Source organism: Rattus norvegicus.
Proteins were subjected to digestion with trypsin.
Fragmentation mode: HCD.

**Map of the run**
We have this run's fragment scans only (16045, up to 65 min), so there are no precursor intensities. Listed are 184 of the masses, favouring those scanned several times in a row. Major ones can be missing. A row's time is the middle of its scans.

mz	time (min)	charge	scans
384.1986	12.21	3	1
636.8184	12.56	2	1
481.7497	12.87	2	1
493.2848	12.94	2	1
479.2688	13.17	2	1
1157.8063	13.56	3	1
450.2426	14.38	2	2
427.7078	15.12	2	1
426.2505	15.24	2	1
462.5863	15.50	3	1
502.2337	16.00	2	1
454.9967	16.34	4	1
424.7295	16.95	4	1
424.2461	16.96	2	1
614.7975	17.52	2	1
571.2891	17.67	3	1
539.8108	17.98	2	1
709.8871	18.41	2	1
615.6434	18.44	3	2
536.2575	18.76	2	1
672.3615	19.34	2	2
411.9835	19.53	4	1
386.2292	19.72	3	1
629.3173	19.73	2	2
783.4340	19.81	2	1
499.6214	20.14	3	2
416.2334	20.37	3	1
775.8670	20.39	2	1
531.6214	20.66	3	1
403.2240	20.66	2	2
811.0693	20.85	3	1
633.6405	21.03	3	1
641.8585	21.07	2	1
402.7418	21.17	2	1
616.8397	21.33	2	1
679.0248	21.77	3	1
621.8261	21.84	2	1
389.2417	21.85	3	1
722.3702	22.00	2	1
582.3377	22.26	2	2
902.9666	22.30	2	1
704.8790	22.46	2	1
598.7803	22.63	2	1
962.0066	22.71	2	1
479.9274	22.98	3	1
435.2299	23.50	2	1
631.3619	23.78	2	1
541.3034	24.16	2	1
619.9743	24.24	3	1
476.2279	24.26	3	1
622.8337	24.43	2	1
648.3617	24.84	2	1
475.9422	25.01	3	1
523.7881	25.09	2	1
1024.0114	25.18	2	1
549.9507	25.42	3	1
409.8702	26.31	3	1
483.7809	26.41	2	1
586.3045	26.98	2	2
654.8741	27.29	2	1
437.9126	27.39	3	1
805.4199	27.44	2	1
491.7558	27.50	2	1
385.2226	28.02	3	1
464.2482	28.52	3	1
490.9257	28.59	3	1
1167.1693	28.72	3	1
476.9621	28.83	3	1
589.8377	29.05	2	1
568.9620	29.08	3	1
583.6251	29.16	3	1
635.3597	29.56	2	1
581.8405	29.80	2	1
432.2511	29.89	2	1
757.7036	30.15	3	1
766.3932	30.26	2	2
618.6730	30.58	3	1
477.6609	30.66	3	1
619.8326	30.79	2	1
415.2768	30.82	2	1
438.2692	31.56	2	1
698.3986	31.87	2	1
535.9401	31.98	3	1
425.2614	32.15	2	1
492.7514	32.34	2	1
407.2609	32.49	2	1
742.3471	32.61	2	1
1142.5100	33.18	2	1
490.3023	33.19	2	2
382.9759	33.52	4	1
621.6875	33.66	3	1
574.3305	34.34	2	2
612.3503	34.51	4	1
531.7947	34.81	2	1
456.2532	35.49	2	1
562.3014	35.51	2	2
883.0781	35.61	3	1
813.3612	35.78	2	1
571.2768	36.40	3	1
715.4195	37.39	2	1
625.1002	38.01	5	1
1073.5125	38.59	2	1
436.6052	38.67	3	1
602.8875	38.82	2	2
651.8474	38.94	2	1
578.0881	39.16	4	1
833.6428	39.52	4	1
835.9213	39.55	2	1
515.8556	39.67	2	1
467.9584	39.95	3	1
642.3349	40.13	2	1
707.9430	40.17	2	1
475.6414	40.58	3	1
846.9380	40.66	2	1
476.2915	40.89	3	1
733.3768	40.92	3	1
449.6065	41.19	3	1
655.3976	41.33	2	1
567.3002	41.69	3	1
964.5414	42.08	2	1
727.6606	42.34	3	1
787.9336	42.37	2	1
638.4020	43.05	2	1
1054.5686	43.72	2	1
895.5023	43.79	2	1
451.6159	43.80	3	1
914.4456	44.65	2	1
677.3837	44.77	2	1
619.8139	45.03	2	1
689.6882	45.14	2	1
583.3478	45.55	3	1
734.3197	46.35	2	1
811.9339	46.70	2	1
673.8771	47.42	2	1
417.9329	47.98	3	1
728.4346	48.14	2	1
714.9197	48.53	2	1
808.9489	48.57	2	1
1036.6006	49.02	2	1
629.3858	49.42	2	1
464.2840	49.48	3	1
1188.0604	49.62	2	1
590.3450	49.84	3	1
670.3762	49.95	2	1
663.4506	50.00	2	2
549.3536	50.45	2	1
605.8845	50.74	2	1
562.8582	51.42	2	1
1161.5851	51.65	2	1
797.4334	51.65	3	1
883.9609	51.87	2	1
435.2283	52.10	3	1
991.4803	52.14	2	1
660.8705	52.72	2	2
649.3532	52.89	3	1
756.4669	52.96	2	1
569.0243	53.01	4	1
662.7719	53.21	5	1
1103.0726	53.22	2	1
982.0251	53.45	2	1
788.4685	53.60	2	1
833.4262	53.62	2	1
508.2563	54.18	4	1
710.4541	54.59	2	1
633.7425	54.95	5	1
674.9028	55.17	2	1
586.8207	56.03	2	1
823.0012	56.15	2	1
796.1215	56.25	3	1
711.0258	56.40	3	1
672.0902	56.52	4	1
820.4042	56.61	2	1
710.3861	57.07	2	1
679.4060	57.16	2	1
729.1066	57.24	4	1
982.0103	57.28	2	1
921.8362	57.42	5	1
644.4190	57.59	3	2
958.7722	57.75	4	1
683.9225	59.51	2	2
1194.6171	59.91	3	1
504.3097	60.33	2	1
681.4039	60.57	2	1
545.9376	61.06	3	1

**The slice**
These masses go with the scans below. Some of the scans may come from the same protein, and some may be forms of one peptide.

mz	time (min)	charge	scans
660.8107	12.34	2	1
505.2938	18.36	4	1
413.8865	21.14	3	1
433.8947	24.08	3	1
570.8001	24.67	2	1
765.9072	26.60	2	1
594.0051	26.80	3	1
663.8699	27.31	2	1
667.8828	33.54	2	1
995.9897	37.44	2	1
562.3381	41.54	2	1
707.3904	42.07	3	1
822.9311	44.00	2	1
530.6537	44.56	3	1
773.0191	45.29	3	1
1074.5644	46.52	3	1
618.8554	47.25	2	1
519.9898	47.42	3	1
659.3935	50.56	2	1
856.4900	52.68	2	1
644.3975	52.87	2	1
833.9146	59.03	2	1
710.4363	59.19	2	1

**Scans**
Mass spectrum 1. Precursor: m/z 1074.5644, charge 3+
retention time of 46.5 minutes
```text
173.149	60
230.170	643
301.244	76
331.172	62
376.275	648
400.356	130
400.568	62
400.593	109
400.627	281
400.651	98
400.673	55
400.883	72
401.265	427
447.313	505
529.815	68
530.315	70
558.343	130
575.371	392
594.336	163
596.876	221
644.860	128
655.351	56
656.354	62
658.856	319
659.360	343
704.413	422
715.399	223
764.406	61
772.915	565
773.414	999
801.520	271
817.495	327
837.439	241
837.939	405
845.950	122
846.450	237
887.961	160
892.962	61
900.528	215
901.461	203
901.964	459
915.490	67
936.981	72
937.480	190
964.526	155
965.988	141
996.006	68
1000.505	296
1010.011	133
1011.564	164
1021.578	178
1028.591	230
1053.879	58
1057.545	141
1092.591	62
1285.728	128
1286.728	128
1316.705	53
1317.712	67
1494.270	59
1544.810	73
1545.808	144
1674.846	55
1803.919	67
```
Explained peaks:
  376.275 y1
  447.313 y2
  575.371 y3
  704.413 y4
  817.495 y5
  964.526 y6
  1092.591 y7
  801.520 b3
  401.265 b3++
  529.815 b5++
  594.336 b6++
  1316.705 b7
  658.856 b7++
  715.399 b8++
  1544.810 b9
  772.915 b9++
  837.439 b10++
  901.461 b11++
  936.981 b12++
  558.343 y3-NH3
  900.528 y6-CH4SO
  1028.591 y7-CH4SO
  1285.728 y10-CH4SO
  764.406 b9-NH3++
  1000.505 b14-NH3++
  301.244 a1
  230.170 whole tag
  530.315 b5++ isotope
  659.360 b7++ isotope
  773.414 b9++ isotope
  837.939 b10++ isotope
  1286.728 y10-CH4SO isotope
  1317.712 b7 isotope
Proposed sequence: [TMT6plex]-VK[TMT6plex]DQEEELDEQAGSIQM[Oxidation]LEQAK[TMT6plex]
Confidence in the match: secure, 99%
Not ruled out: none
Source protein: Unconventional myosin-XVIIIa (Myo18a, D3ZFD0)

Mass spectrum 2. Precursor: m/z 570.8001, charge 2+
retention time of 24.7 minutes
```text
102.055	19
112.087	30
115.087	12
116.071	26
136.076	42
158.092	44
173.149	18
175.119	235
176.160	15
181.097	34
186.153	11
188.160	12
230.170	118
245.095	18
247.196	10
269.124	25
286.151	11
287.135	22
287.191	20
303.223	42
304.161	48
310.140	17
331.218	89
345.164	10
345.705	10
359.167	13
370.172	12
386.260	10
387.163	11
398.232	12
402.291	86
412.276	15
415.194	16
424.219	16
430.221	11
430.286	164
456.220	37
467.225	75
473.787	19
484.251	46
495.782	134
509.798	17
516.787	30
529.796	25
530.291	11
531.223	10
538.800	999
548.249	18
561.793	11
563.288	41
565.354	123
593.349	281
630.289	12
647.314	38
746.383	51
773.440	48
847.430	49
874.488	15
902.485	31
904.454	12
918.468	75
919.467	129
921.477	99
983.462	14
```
Explained peaks:
  175.119 y1
  304.161 y2
  548.249 y4
  331.218 b1
  430.286 b2
  593.349 b3
  158.092 y1-NH3
  286.151 y2-H2O
  287.135 y2-NH3
  484.251 y4-CH4SO
  531.223 y4-NH3
  647.314 y5-CH4SO
  746.383 y6-CH4SO
  412.276 b2-H2O
  773.440 b5-CH4SO
  902.485 b6-CH4SO
  303.223 a1
  402.291 a2
  565.354 a3
  538.800 prec-CH4SO++
  561.793 prec-H2O++
  102.055 immonium E
  112.087 immonium R-NH3
  136.076 immonium Y
  230.170 whole tag
Proposed sequence: [TMT6plex]-TVYPM[Oxidation]ER
Confidence in the match: secure, 99%
Not ruled out: none
Source protein: LIM domain and actin-binding protein 1 (Lima1, F1LR10) (or a close relative)

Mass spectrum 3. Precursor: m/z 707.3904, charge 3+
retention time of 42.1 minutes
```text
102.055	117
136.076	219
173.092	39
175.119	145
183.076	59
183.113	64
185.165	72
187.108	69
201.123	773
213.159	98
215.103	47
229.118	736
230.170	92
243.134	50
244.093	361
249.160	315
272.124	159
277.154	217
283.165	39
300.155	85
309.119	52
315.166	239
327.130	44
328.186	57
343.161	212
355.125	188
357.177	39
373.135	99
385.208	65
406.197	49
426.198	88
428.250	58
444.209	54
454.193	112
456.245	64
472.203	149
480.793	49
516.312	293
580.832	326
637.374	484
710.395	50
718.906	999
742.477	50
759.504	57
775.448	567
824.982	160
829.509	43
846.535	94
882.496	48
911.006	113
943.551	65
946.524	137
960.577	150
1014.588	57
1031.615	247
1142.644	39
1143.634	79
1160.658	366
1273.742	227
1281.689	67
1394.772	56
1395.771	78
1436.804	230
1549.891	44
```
Explained peaks:
  175.119 y1
  759.504 y5
  846.535 y6
  960.577 y7
  480.793 y7++
  1031.615 y8
  516.312 y8++
  1160.658 y9
  580.832 y9++
  1273.742 y10
  637.374 y10++
  1436.804 y11
  718.906 y11++
  1549.891 y12
  775.448 y12++
  824.982 y13++
  882.496 y14++
  911.006 y15++
  946.524 y16++
  229.118 b2
  300.155 b3
  357.177 b4
  472.203 b5
  742.477 y5-NH3
  829.509 y6-NH3
  943.551 y7-NH3
  1014.588 y8-NH3
  1142.644 y9-H2O
  1143.634 y9-NH3
  710.395 y11-NH3++
  454.193 b5-H2O
  201.123 a2
  444.209 a5
  185.165 VI-CO internal
  187.108 DV-CO internal
  213.159 VI internal
  215.103 DV internal
  243.134 IE internal
  244.093 AGD internal
  249.160 IY-CO internal
  272.124 GDV internal
  277.154 IY internal
  315.166 SGAV internal
  328.186 DVI internal
  343.161 AGDV internal
  373.135 EAGD internal
  385.208 GDVI internal
  406.197 YIE internal
  102.055 immonium E
  136.076 immonium Y
  230.170 whole tag
Proposed sequence: VEAGDVIYIEANSGAVK[TMT6plex]R
Confidence in the match: secure, 99%
Not ruled out: none
Source protein: RuvB-like 1 (Ruvbl1, P60123)

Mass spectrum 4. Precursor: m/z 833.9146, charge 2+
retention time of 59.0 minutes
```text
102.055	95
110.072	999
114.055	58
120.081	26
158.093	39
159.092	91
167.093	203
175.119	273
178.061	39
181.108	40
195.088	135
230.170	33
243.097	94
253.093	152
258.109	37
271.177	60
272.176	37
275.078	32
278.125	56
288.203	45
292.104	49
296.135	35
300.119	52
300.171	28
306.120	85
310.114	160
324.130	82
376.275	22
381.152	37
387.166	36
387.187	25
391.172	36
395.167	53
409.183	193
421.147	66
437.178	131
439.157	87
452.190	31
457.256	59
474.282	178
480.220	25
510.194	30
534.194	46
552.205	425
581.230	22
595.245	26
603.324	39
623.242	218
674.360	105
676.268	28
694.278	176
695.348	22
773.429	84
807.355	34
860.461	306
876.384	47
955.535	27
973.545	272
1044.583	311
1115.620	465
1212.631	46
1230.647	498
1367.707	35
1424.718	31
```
Explained peaks:
  175.119 y1
  288.203 y2
  474.282 y3
  603.324 y4
  674.360 y5
  773.429 y6
  860.461 y7
  973.545 y8
  1044.583 y9
  1115.620 y10
  1230.647 y11
  1367.707 y12
  1424.718 y13
  114.055 b1
  243.097 b2
  300.119 b3
  437.178 b4
  552.205 b5
  623.242 b6
  694.278 b7
  807.355 b8
  158.093 y1-NH3
  271.177 y2-NH3
  457.256 y3-NH3
  955.535 y8-H2O
  1212.631 y11-H2O
  534.194 b5-H2O
  676.268 b7-H2O
  876.384 b9-H2O
  409.183 a4
  595.245 a6
  167.093 GH-CO internal
  195.088 GH internal
  253.093 HD internal
  258.109 DAA internal
  272.176 WL-CO internal
  300.171 WL internal
  306.120 EGH-H2O internal
  310.114 GHD internal
  324.130 EGH internal
  381.152 GHDA internal
  387.166 AEW internal
  387.187 SVAE internal
  395.167 HDAA internal
  439.157 EGHD internal
  102.055 immonium E
  110.072 immonium H
  159.092 immonium W
Proposed sequence: [Acetyl]-AEGHDAALSVAEWLR
Confidence in the match: secure, 99%
Not ruled out: none
Source protein: Arf-GAP with Rho-GAP domain, ANK repeat and PH domain-containing protein 1 (Arap1, A0A8I6AQA1)

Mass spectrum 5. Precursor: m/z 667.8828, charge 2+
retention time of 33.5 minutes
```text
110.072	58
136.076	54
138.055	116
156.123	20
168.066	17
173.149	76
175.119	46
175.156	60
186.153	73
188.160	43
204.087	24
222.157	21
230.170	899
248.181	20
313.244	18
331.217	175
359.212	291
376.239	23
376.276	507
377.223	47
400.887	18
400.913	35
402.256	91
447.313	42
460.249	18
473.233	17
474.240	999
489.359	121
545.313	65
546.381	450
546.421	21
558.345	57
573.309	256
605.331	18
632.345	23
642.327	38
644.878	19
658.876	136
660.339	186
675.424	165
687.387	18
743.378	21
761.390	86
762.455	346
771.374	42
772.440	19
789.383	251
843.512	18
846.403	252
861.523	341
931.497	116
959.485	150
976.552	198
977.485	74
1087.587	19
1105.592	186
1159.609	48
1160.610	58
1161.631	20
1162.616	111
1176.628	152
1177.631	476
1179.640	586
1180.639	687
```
Explained peaks:
  376.276 y1
  489.359 y2
  546.381 y3
  675.424 y4
  762.455 y5
  861.523 y6
  976.552 y7
  359.212 b1
  474.240 b2
  573.309 b3
  660.339 b4
  789.383 b5
  846.403 b6
  959.485 b7
  843.512 y6-H2O
  642.327 b4-H2O
  771.374 b5-H2O
  331.217 a1
  545.313 a3
  632.345 a4
  761.390 a5
  931.497 a7
  658.876 prec-H2O++
  230.170 whole tag
Proposed sequence: [TMT6plex]-EDVSEGLK[TMT6plex]
Confidence in the match: secure, 99%
Not ruled out: none
Source protein: DIS3-like exonuclease 2 (Dis3l2, A0A0G2K6W6)

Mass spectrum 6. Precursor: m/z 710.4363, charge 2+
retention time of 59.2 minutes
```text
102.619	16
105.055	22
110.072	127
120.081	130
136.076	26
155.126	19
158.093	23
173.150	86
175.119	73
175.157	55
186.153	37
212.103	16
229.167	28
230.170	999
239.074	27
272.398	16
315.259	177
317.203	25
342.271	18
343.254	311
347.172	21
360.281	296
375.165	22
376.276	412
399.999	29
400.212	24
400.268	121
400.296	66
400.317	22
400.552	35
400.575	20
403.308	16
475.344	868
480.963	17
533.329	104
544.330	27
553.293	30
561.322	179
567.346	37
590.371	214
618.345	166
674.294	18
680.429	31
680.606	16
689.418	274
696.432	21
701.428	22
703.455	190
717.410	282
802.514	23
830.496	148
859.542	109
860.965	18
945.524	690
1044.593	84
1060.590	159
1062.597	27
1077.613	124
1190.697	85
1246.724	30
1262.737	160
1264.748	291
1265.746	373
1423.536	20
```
Explained peaks:
  376.276 y1
  475.344 y2
  590.371 y3
  703.455 y4
  859.542 y6
  1077.613 y7
  343.254 b1
  561.322 b2
  618.345 b3
  717.410 b4
  830.496 b5
  945.524 b6
  1044.593 b7
  1060.590 y7-NH3
  315.259 a1
  533.329 a2
  689.418 a4
  701.428 prec-H2O++
  375.165 W[Dioxidation]GV internal
  230.170 whole tag
Proposed sequence: [TMT6plex]-LW[Dioxidation]GVIDVK[TMT6plex]
Confidence in the match: probable, 90%
Not ruled out: none
Source protein: Cysteine and histidine-rich domain-containing protein 1 (Chordc1, D4A4T9)

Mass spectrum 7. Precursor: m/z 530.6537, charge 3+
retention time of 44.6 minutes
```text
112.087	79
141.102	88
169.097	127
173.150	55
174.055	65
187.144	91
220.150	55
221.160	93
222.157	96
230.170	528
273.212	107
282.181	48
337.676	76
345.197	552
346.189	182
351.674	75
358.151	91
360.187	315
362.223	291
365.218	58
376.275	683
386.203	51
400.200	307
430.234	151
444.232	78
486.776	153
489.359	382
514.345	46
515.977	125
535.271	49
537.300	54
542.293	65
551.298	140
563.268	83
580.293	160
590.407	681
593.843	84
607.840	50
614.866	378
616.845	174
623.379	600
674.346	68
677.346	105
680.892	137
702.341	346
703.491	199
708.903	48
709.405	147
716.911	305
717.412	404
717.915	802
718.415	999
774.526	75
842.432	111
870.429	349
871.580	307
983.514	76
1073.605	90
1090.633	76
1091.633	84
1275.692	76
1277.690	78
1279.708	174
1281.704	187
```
Explained peaks:
  376.275 y1
  489.359 y2
  590.407 y3
  703.491 y4
  774.526 y5
  871.580 y6
  514.345 y7++
  623.379 y8++
  345.197 b1
  563.268 b2
  360.187 b3++
  444.232 b5++
  551.298 b7++
  607.840 b8++
  614.866 y8-NH3++
  702.341 b3-NH3
  351.674 b3-NH3++
  400.200 b4-NH3++
  870.429 b5-NH3
  983.514 b6-NH3
  542.293 b7-H2O++
  535.271 a2
  141.102 PA-CO internal
  169.097 PA internal
  282.181 PAI internal
  112.087 immonium R-NH3
  230.170 whole tag
Proposed sequence: [TMT6plex]-DW[Dioxidation]RPAITIK[TMT6plex]
Confidence in the match: probable, 90%
Not ruled out: none
Source protein: SUMO-conjugating enzyme UBC9 (Ube2i, P63281)

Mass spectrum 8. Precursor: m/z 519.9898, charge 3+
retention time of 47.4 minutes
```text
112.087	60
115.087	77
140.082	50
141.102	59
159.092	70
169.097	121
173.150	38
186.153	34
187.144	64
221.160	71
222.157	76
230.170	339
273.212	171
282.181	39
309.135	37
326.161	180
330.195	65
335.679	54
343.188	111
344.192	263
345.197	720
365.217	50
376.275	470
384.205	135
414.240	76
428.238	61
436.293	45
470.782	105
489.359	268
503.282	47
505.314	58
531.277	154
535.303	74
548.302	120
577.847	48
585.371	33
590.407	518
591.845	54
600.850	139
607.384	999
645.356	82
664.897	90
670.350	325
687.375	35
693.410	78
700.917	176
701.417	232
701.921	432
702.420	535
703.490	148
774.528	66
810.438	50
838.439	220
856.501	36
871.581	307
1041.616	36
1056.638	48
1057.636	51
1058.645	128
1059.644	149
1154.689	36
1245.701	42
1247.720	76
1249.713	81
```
Relative to scan 7, this peptide measures about 31.99 Da lighter. Shared peaks include scan 7's b1, y1, y2, y3, y4, y5 and y6. Moved by the same mass, divided by the ion's charge: scan 7's b2 to 531.277, b3++ to 344.192, b5++ to 428.238, b7++ to 535.303, b8++ to 591.845.
Explained peaks:
  376.275 y1
  489.359 y2
  590.407 y3
  703.490 y4
  774.528 y5
  871.581 y6
  436.293 y6++
  607.384 y8++
  345.197 b1
  531.277 b2
  687.375 b3
  344.192 b3++
  428.238 b5++
  535.303 b7++
  591.845 b8++
  670.350 b3-NH3
  335.679 b3-NH3++
  384.205 b4-NH3++
  838.439 b5-NH3
  503.282 a2
  141.102 PA-CO internal
  169.097 PA internal
  282.181 PAI internal
  343.188 WR internal
  112.087 immonium R-NH3
  159.092 immonium W
  230.170 whole tag
Proposed sequence: [TMT6plex]-DWRPAITIK[TMT6plex]
Confidence in the match: secure, 99%
Not ruled out: none
Source protein: SUMO-conjugating enzyme UBC9 (Ube2i, P63281)

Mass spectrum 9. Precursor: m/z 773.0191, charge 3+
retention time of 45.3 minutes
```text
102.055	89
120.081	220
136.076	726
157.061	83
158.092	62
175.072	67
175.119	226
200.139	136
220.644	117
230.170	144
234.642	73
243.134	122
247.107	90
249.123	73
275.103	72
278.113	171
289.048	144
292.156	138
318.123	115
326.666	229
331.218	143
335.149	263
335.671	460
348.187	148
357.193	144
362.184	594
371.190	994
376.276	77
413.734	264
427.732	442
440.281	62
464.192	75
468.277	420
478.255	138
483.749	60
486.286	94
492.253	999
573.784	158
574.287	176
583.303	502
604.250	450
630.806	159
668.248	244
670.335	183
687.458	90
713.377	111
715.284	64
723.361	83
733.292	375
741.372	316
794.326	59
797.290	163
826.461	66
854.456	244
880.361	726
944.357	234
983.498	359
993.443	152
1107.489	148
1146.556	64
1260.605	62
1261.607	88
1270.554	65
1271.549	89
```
Explained peaks:
  175.119 y1
  335.149 y2
  464.192 y3
  668.248 y5
  797.290 y6
  944.357 y7
  331.218 b1
  468.277 b2
  234.642 b2++
  583.303 b3
  292.156 b3++
  670.335 b4
  335.671 b4++
  741.372 b5
  371.190 b5++
  854.456 b6
  427.732 b6++
  983.498 b7
  492.253 b7++
  1146.556 b8
  573.784 b8++
  1260.605 b9
  630.806 b9++
  158.092 y1-NH3
  318.123 y2-NH3
  604.250 y5-CH4SO
  733.292 y6-CH4SO
  880.361 y7-CH4SO
  993.443 y8-CH4SO
  1107.489 y9-CH4SO
  1270.554 y10-CH4SO
  326.666 b4-H2O++
  723.361 b5-H2O
  362.184 b5-H2O++
  440.281 a2
  713.377 a5
  826.461 a6
  243.134 LE internal
  278.113 YN internal
  102.055 immonium E
  120.081 immonium F
  136.076 immonium Y
  230.170 whole tag
  574.287 b8++ isotope
  1261.607 b9 isotope
  1271.549 y10-CH4SO isotope
Proposed sequence: [TMT6plex]-THN[Deamidated]SALEYNIFEGM[Oxidation]EC[Carbamidomethyl]R
Confidence in the match: secure, 99%
Not ruled out: none
Source protein: Dihydropyrimidinase-related protein 2 (Dpysl2, P47942)

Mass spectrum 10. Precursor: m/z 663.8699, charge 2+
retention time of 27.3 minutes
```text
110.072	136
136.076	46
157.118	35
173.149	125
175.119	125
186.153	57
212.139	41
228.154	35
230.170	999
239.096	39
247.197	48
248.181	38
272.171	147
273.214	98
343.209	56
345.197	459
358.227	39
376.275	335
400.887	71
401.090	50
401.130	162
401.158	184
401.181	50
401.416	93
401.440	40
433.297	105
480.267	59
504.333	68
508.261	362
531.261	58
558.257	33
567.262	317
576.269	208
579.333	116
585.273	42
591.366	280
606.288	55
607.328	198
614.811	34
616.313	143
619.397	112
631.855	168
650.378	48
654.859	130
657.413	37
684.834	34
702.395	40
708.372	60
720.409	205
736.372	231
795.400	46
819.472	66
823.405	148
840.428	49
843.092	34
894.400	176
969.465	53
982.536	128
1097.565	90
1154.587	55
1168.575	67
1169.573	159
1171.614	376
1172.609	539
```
Explained peaks:
  376.275 y1
  504.333 y2
  591.366 y3
  720.409 y4
  819.472 y5
  982.536 y6
  345.197 b1
  508.261 b2
  607.328 b3
  736.372 b4
  823.405 b5
  702.395 y4-H2O
  480.267 a2
  579.333 a3
  708.372 a4
  654.859 prec-H2O++
  136.076 immonium Y
  230.170 whole tag
Proposed sequence: [TMT6plex]-DYVESQK[TMT6plex]
Confidence in the match: secure, 99%
Not ruled out: none
Source protein: small monomeric GTPase (Rab37, A0A8I6ALE4)

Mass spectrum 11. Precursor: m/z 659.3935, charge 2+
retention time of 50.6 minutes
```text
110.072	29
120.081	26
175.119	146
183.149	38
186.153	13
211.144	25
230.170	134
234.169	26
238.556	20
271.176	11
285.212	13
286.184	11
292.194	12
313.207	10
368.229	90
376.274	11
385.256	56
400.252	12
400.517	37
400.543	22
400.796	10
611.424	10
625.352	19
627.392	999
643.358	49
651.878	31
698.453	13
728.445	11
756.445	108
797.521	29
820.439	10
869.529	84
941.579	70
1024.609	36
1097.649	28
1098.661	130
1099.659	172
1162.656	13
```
Explained peaks:
  175.119 y1
  385.256 y3
  611.424 y5
  698.453 y6
  797.521 y7
  941.579 y9
  820.439 b6
  271.176 y2-NH3
  368.229 y3-NH3
  643.358 b5-CH4SO
  756.445 b6-CH4SO
  869.529 b7-CH4SO
  627.392 prec-CH4SO++
  230.170 whole tag
Proposed sequence: [TMT6plex]-M[Oxidation]GSVSLIPLR
Confidence in the match: secure, 99%
Not ruled out: none
Source protein: Arf-GAP with Rho-GAP domain, ANK repeat and PH domain-containing protein 1 (Arap1, A0A8I6AQA1)

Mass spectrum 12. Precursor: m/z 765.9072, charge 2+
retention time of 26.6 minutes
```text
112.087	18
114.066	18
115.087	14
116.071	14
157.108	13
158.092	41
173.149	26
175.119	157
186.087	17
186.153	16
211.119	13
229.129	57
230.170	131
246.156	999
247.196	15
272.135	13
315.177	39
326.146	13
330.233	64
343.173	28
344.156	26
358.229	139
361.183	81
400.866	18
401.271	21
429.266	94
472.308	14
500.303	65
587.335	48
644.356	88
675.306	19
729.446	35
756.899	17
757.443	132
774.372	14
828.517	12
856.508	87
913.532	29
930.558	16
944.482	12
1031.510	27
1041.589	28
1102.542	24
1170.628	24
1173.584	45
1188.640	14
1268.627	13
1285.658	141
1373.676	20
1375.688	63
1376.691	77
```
Explained peaks:
  175.119 y1
  246.156 y2
  361.183 y3
  675.306 y6
  774.372 y7
  944.482 y9
  1031.510 y10
  1102.542 y11
  1173.584 y12
  358.229 b1
  429.266 b2
  500.303 b3
  587.335 b4
  644.356 b5
  757.443 b6
  856.508 b7
  913.532 b8
  1041.589 b9
  1170.628 b10
  1285.658 b11
  157.108 y1-H2O
  158.092 y1-NH3
  229.129 y2-NH3
  343.173 y3-H2O
  344.156 y3-NH3
  1268.627 b11-NH3
  330.233 a1
  401.271 a2
  472.308 a3
  729.446 a6
  828.517 a7
  756.899 prec-H2O++
  186.087 GQ internal
  112.087 immonium R-NH3
  230.170 whole tag
Proposed sequence: [TMT6plex]-QAASGLVGQEN[Deamidated]AR
Confidence in the match: secure, 99%
Not ruled out: none
Source protein: RuvB-like 1 (Ruvbl1, P60123)

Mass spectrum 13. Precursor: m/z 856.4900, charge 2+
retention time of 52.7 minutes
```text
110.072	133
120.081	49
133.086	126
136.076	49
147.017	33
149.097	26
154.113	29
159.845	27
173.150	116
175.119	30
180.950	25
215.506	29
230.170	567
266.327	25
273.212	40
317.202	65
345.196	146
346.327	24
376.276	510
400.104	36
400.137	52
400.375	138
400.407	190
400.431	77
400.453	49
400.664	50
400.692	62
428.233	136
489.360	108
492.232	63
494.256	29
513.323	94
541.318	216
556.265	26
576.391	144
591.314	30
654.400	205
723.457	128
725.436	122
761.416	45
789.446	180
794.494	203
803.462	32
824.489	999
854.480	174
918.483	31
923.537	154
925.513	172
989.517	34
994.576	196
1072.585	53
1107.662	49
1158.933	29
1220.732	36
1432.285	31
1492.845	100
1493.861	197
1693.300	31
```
Explained peaks:
  376.276 y1
  489.360 y2
  576.391 y3
  723.457 y4
  794.494 y5
  923.537 y6
  994.576 y7
  1107.662 y8
  1220.732 y9
  345.196 b1
  492.232 b2
  918.483 b6
  989.517 b7
  428.233 b2-CH4SO
  541.318 b3-CH4SO
  654.400 b4-CH4SO
  725.436 b5-CH4SO
  854.480 b6-CH4SO
  925.513 b7-CH4SO
  1072.585 b8-CH4SO
  317.202 a1
  824.489 prec-CH4SO++
  120.081 immonium F
  230.170 whole tag
Proposed sequence: [TMT6plex]-DM[Oxidation]LLAEAFSLK[TMT6plex]
Confidence in the match: secure, 99%
Not ruled out: none
Source protein: Unconventional myosin-XVIIIa (Myo18a, D3ZFD0)

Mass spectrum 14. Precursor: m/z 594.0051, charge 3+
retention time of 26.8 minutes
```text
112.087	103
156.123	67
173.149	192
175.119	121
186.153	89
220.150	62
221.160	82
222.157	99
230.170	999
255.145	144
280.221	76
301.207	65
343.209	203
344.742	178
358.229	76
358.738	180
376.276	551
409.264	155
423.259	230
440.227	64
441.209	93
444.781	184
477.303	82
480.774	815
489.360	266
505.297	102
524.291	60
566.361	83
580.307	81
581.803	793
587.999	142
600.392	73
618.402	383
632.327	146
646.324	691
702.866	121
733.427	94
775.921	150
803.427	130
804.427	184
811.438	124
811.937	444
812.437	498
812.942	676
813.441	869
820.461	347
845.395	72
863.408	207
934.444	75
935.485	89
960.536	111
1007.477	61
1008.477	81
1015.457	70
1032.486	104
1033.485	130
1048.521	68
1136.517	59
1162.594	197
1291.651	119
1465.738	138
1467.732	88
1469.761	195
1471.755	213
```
Explained peaks:
  376.276 y1
  489.360 y2
  618.402 y3
  733.427 y4
  820.461 y5
  935.485 y6
  358.738 b2++
  423.259 b3++
  960.536 b4
  480.774 b4++
  524.291 b5++
  1162.594 b6
  581.803 b6++
  1291.651 b7
  646.324 b7++
  702.866 b8++
  600.392 y3-H2O
  803.427 y5-NH3
  587.999 prec-H2O+++
  230.170 whole tag
Proposed sequence: [TMT6plex]-K[TMT6plex]EEDSDEIK[TMT6plex]
Confidence in the match: secure, 99%
Not ruled out: none
Source protein: Cysteine and histidine-rich domain-containing protein 1 (Chordc1, D4A4T9)

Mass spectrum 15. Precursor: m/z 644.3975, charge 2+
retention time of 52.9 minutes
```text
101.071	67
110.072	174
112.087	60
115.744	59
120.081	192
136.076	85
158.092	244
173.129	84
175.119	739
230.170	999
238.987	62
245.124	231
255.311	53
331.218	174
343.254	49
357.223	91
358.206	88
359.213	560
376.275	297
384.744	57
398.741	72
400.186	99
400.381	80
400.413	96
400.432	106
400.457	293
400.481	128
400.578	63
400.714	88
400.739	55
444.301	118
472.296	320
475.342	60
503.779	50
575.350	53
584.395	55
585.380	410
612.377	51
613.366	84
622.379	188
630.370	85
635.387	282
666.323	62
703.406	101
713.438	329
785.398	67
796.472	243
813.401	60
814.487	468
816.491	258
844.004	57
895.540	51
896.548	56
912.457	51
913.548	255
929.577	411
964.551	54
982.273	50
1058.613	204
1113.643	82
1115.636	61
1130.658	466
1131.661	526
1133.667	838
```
Explained peaks:
  175.119 y1
  575.350 y5
  703.406 y6
  816.491 y7
  929.577 y8
  359.213 b1
  472.296 b2
  585.380 b3
  713.438 b4
  814.487 b5
  913.548 b6
  158.092 y1-NH3
  245.124 y2-NH3
  357.223 y3-H2O
  358.206 y3-NH3
  796.472 b5-H2O
  895.540 b6-H2O
  331.218 a1
  444.301 a2
  635.387 prec-H2O++
  101.071 immonium Q
  112.087 immonium R-NH3
  230.170 whole tag
  896.548 b6-H2O isotope
Proposed sequence: [TMT6plex]-EIIQTVLSR
Confidence in the match: probable, 95%
Not ruled out: none
Source protein: Adaptor related protein complex 1 subunit sigma 3 (Ap1s3, A0ABK0L464)

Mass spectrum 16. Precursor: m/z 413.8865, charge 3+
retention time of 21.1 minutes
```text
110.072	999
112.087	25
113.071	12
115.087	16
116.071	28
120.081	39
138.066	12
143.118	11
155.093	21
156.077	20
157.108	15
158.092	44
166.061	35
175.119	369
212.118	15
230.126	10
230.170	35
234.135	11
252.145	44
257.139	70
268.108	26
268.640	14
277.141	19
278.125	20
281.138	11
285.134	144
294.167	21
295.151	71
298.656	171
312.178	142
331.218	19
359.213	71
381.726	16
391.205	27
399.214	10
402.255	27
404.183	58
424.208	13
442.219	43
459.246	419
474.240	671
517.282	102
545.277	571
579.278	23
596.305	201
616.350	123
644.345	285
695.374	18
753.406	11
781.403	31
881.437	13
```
Explained peaks:
  175.119 y1
  312.178 y2
  459.246 y3
  230.126 y3++
  596.305 y4
  298.656 y4++
  695.374 y5
  881.437 y7
  359.213 b1
  474.240 b2
  545.277 b3
  644.345 b4
  781.403 b5
  391.205 b5++
  157.108 y1-H2O
  158.092 y1-NH3
  294.167 y2-H2O
  295.151 y2-NH3
  442.219 y3-NH3
  579.278 y4-NH3
  331.218 a1
  517.282 a3
  616.350 a4
  753.406 a5
  257.139 HF-CO internal
  285.134 HF internal
  110.072 immonium H
  112.087 immonium R-NH3
  120.081 immonium F
  230.170 whole tag
Proposed sequence: [TMT6plex]-EDAVHFHR
Confidence in the match: secure, 99%
Not ruled out: none
Source protein: Oxygen-dependent coproporphyrinogen-III oxidase, mitochondrial (Cpox, Q3B7D0)

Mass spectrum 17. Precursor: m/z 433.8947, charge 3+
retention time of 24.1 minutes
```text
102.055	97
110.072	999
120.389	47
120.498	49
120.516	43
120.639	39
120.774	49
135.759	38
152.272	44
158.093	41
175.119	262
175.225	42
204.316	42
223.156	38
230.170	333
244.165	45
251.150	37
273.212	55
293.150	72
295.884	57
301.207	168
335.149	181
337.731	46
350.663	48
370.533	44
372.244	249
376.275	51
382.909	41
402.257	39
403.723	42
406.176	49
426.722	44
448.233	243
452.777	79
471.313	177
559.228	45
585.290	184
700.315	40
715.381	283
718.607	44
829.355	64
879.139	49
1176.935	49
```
Explained peaks:
  175.119 y1
  335.149 y2
  448.233 y3
  585.290 y4
  293.150 y4++
  700.315 y5
  350.663 y5++
  829.355 y6
  301.207 b1
  372.244 b2
  471.313 b3
  715.381 b5
  426.722 b6++
  158.093 y1-NH3
  406.176 y6-H2O++
  273.212 a1
  223.156 HL-CO internal
  251.150 HL internal
  102.055 immonium E
  110.072 immonium H
  230.170 whole tag
Proposed sequence: [TMT6plex]-AAVEDHLC[Carbamidomethyl]R
Confidence in the match: secure, 99%
Not ruled out: none
Source protein: CASP8 and FADD-like apoptosis regulator (Cflar, F7FBZ4)

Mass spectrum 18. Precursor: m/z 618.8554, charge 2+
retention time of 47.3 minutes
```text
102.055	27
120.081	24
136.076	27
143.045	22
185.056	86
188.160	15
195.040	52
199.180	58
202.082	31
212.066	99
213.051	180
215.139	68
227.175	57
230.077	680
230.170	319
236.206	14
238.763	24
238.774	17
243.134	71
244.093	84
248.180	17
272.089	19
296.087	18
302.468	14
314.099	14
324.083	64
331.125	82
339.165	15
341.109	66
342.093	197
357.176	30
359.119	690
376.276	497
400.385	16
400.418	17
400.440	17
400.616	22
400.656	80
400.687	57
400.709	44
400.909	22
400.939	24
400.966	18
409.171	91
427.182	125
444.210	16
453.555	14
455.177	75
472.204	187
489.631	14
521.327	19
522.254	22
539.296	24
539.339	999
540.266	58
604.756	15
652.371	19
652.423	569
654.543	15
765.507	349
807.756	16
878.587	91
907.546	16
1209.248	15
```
Explained peaks:
  376.276 y1
  539.339 y2
  652.423 y3
  765.507 y4
  878.587 y5
  230.077 b2
  359.119 b3
  472.204 b4
  521.327 y2-H2O
  212.066 b2-H2O
  213.051 b2-NH3
  341.109 b3-H2O
  342.093 b3-NH3
  455.177 b4-NH3
  202.082 a2
  331.125 a3
  444.210 a4
  199.180 LL-CO internal
  215.139 EL-CO internal
  227.175 LL internal
  243.134 EL internal
  244.093 NE internal
  339.165 NEL-H2O internal
  357.176 NEL internal
  102.055 immonium E
  136.076 immonium Y
  230.170 whole tag
Proposed sequence: DNELLIYK[TMT6plex]
Confidence in the match: secure, 99%
Not ruled out: none
Source protein: Serum amyloid P-component (Apcs, P23680)

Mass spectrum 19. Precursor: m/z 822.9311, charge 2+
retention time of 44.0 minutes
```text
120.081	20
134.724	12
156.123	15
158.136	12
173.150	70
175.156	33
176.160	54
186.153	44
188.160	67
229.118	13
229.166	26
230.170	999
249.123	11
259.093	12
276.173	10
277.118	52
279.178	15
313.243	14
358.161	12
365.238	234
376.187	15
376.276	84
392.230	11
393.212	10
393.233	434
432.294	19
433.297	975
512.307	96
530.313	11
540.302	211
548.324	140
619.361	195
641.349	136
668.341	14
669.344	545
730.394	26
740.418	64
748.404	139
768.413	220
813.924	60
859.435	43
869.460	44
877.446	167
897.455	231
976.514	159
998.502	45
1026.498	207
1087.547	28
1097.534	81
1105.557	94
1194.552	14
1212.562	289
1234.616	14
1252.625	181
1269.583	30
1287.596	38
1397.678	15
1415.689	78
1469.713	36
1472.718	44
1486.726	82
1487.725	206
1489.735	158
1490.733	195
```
Explained peaks:
  376.276 y1
  433.297 y2
  548.324 y3
  619.361 y4
  748.404 y5
  877.446 y6
  976.514 y7
  1105.557 y8
  1252.625 y9
  393.233 b1
  540.302 b2
  669.344 b3
  768.413 b4
  897.455 b5
  1026.498 b6
  1097.534 b7
  1212.562 b8
  1269.583 b9
  530.313 y3-H2O
  730.394 y5-H2O
  859.435 y6-H2O
  1087.547 y8-H2O
  1234.616 y9-H2O
  1194.552 b8-H2O
  365.238 a1
  512.307 a2
  641.349 a3
  740.418 a4
  869.460 a5
  998.502 a6
  813.924 prec-H2O++
  229.118 EV internal
  249.123 FE-CO internal
  259.093 EE internal
  277.118 FE internal
  358.161 EVE internal
  376.187 FEV internal
  120.081 immonium F
  230.170 whole tag
Proposed sequence: [TMT6plex]-YFEVEEADGK[TMT6plex]
Confidence in the match: secure, 99%
Not ruled out: none
Source protein: Oxygen-dependent coproporphyrinogen-III oxidase, mitochondrial (Cpox, Q3B7D0)

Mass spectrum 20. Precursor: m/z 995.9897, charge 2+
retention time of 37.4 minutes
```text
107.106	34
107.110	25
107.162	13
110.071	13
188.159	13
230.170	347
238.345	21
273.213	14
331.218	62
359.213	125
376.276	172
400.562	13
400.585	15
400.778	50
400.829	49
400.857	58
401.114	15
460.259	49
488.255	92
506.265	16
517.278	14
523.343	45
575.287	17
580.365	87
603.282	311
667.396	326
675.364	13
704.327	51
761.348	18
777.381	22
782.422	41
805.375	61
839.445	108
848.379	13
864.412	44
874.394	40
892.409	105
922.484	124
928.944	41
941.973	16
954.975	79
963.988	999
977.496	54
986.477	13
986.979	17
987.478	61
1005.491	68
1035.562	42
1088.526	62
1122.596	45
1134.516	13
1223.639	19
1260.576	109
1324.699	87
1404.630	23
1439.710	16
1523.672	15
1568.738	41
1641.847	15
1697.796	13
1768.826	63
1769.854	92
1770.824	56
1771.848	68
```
Explained peaks:
  376.276 y1
  523.343 y2
  580.365 y3
  667.396 y4
  782.422 y5
  839.445 y6
  986.477 y7
  359.213 b1
  488.255 b2
  603.282 b3
  704.327 b4
  805.375 b5
  892.409 b6
  1005.491 b7
  922.484 y7-CH4SO
  1035.562 y8-CH4SO
  1122.596 y9-CH4SO
  1223.639 y10-CH4SO
  1324.699 y11-CH4SO
  1439.710 y12-CH4SO
  874.394 b6-H2O
  1088.526 b8-CH4SO
  1134.516 b8-H2O
  1260.576 b10-CH4SO
  1404.630 b12-CH4SO
  331.218 a1
  460.259 a2
  575.287 a3
  777.381 a5
  864.412 a6
  977.496 a7
  963.988 prec-CH4SO++
  986.979 prec-H2O++
  987.478 prec-NH3++
  230.170 whole tag
Proposed sequence: [TMT6plex]-EEDTTSLM[Oxidation]GDSGFK[TMT6plex]
Confidence in the match: secure, 99%
Not ruled out: none
Source protein: Bone marrow proteoglycan (Prg2, Q63189)

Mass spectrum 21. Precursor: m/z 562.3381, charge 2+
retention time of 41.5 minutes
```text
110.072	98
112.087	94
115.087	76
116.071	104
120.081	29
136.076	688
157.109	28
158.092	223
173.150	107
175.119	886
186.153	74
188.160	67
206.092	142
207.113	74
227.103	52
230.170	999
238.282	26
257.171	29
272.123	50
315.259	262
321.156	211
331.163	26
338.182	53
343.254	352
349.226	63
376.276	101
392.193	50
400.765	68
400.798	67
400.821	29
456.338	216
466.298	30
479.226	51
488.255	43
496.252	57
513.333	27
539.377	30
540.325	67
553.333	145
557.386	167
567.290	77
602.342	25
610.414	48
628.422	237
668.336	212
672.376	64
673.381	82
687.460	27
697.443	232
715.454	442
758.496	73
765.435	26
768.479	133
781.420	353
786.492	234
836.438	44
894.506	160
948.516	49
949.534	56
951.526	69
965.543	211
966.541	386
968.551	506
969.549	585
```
Explained peaks:
  175.119 y1
  338.182 y2
  496.252 y4
  567.290 y5
  668.336 y6
  781.420 y7
  343.254 b1
  456.338 b2
  557.386 b3
  628.422 b4
  715.454 b5
  786.492 b6
  157.109 y1-H2O
  158.092 y1-NH3
  321.156 y2-NH3
  392.193 y3-NH3
  479.226 y4-NH3
  539.377 b3-H2O
  610.414 b4-H2O
  697.443 b5-H2O
  768.479 b6-H2O
  315.259 a1
  687.460 a5
  758.496 a6
  553.333 prec-H2O++
  331.163 TASA internal
  112.087 immonium R-NH3
  136.076 immonium Y
  230.170 whole tag
Proposed sequence: [TMT6plex]-LLTASAYR
Confidence in the match: secure, 99%
Not ruled out: none
Source protein: ARF GTPase-activating protein GIT2 (Git2, Q66H91)

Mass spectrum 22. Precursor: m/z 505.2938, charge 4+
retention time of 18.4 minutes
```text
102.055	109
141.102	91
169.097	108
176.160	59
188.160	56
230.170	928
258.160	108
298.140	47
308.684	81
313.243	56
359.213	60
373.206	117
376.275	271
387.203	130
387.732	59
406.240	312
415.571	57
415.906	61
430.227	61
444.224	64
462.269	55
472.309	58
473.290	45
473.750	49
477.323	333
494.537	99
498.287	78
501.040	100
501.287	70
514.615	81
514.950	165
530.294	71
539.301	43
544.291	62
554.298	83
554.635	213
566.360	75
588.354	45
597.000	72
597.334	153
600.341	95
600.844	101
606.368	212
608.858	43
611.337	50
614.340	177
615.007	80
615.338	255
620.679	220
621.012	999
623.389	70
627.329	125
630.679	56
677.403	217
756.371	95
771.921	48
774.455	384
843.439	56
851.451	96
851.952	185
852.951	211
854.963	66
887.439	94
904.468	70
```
Explained peaks:
  376.275 y1
  477.323 y2
  606.368 y3
  677.403 y4
  774.455 y5
  387.732 y5++
  566.360 y6++
  359.213 b1
  258.160 b2++
  387.203 b4++
  887.439 b5
  444.224 b5++
  415.571 b6+++
  514.615 b9+++
  588.354 y3-H2O
  498.287 b2-NH3
  627.329 b3-NH3
  756.371 b4-NH3
  614.340 b6-NH3++
  501.040 prec-NH3++++
  298.140 PAE internal
  102.055 immonium E
  230.170 whole tag
  415.906 b6+++ isotope
  501.287 prec-NH3++++ isotope
Proposed sequence: [TMT6plex]-EREENK[TMT6plex]PAETK[TMT6plex]
Confidence in the match: secure, 99%
Not ruled out: none
Source protein: LIM domain and actin-binding protein 1 (Lima1, F1LR10)

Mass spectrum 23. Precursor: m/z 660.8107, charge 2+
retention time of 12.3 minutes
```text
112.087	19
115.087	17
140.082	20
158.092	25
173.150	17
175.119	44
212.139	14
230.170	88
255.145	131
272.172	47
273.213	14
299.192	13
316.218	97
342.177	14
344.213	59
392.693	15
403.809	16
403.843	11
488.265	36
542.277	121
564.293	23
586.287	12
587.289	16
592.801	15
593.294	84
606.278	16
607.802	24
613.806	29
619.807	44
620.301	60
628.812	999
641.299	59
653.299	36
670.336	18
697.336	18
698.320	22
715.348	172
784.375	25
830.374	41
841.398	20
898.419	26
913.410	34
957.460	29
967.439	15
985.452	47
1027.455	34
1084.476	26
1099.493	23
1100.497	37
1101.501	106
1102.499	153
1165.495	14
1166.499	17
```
Explained peaks:
  175.119 y1
  272.172 y2
  587.289 y7
  715.348 y8
  830.374 y9
  344.213 b1
  606.278 b3
  158.092 y1-NH3
  255.145 y2-NH3
  342.177 y3-NH3
  697.336 y8-H2O
  698.320 y8-NH3
  913.410 y10-CH4SO
  542.277 b3-CH4SO
  670.336 b4-CH4SO
  784.375 b6-CH4SO
  841.398 b7-CH4SO
  898.419 b8-CH4SO
  985.452 b9-CH4SO
  316.218 a1
  628.812 prec-CH4SO++
  112.087 immonium R-NH3
  230.170 whole tag
Proposed sequence: [TMT6plex]-NM[Oxidation]DQGGGGSPR
Confidence in the match: secure, 99%
Not ruled out: none
Source protein: ubiquitinyl hydrolase 1 (Usp24, A0A8I6A2B7)

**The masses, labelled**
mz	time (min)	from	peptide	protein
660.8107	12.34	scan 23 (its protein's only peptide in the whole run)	[TMT6plex]-NM[Oxidation]DQGGGGSPR	Usp24 (rests on one peptide)
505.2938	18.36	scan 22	[TMT6plex]-EREENK[TMT6plex]PAETK[TMT6plex]	Lima1
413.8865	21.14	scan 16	[TMT6plex]-EDAVHFHR	Cpox
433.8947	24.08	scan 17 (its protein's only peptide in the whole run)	[TMT6plex]-AAVEDHLC[Carbamidomethyl]R	Cflar (rests on one peptide)
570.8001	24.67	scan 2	[TMT6plex]-TVYPM[Oxidation]ER	Lima1 (or a close relative)
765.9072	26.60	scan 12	[TMT6plex]-QAASGLVGQEN[Deamidated]AR	Ruvbl1
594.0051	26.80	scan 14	[TMT6plex]-K[TMT6plex]EEDSDEIK[TMT6plex]	Chordc1
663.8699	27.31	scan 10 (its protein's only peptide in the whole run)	[TMT6plex]-DYVESQK[TMT6plex]	Rab37 (rests on one peptide)
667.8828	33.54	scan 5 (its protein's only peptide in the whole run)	[TMT6plex]-EDVSEGLK[TMT6plex]	Dis3l2 (rests on one peptide)
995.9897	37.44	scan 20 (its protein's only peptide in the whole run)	[TMT6plex]-EEDTTSLM[Oxidation]GDSGFK[TMT6plex]	Prg2 (rests on one peptide)
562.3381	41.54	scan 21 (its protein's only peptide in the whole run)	[TMT6plex]-LLTASAYR	Git2 (rests on one peptide)
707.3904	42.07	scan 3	VEAGDVIYIEANSGAVK[TMT6plex]R	Ruvbl1
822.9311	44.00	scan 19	[TMT6plex]-YFEVEEADGK[TMT6plex]	Cpox
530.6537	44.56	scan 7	[TMT6plex]-DW[Dioxidation]RPAITIK[TMT6plex]	Ube2i
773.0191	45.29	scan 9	[TMT6plex]-THN[Deamidated]SALEYNIFEGM[Oxidation]EC[Carbamidomethyl]R	Dpysl2
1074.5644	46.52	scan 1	[TMT6plex]-VK[TMT6plex]DQEEELDEQAGSIQM[Oxidation]LEQAK[TMT6plex]	Myo18a
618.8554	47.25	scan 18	DNELLIYK[TMT6plex]	Apcs
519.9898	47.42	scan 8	[TMT6plex]-DWRPAITIK[TMT6plex]	Ube2i
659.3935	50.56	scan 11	[TMT6plex]-M[Oxidation]GSVSLIPLR	Arap1
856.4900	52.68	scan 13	[TMT6plex]-DM[Oxidation]LLAEAFSLK[TMT6plex]	Myo18a
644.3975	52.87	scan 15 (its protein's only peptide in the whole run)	[TMT6plex]-EIIQTVLSR	Ap1s3 (rests on one peptide)
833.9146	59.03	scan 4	[Acetyl]-AEGHDAALSVAEWLR	Arap1
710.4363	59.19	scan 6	[TMT6plex]-LW[Dioxidation]GVIDVK[TMT6plex]	Chordc1

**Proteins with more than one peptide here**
- Scans 1 and 13: 2 peptides of Unconventional myosin-XVIIIa (Myo18a, D3ZFD0). These scans cover residues 1479-1489 and 1541-1562 of its 2044 residues.
- Scans 2 and 22: 2 peptides of LIM domain and actin-binding protein 1 (Lima1, F1LR10). These scans cover residues 394-400 and 515-525 of its 755 residues. 1 of the peptides could also come from a close relative.
- Scans 3 and 12: 2 peptides of RuvB-like 1 (Ruvbl1, P60123). These scans cover residues 34-46 and 185-202 of its 456 residues.
- Scans 4 and 11: 2 peptides of Arf-GAP with Rho-GAP domain, ANK repeat and PH domain-containing protein 1 (Arap1, A0A8I6AQA1). These scans cover residues 2-16 and 1421-1430 of its 1454 residues.
- Scans 6 and 14: 2 peptides of Cysteine and histidine-rich domain-containing protein 1 (Chordc1, D4A4T9). These scans cover residues 144-152 and 282-289 of its 331 residues.
- Scans 16 and 19: 2 peptides of Oxygen-dependent coproporphyrinogen-III oxidase, mitochondrial (Cpox, Q3B7D0). These scans cover residues 252-261 and 280-287 of its 443 residues.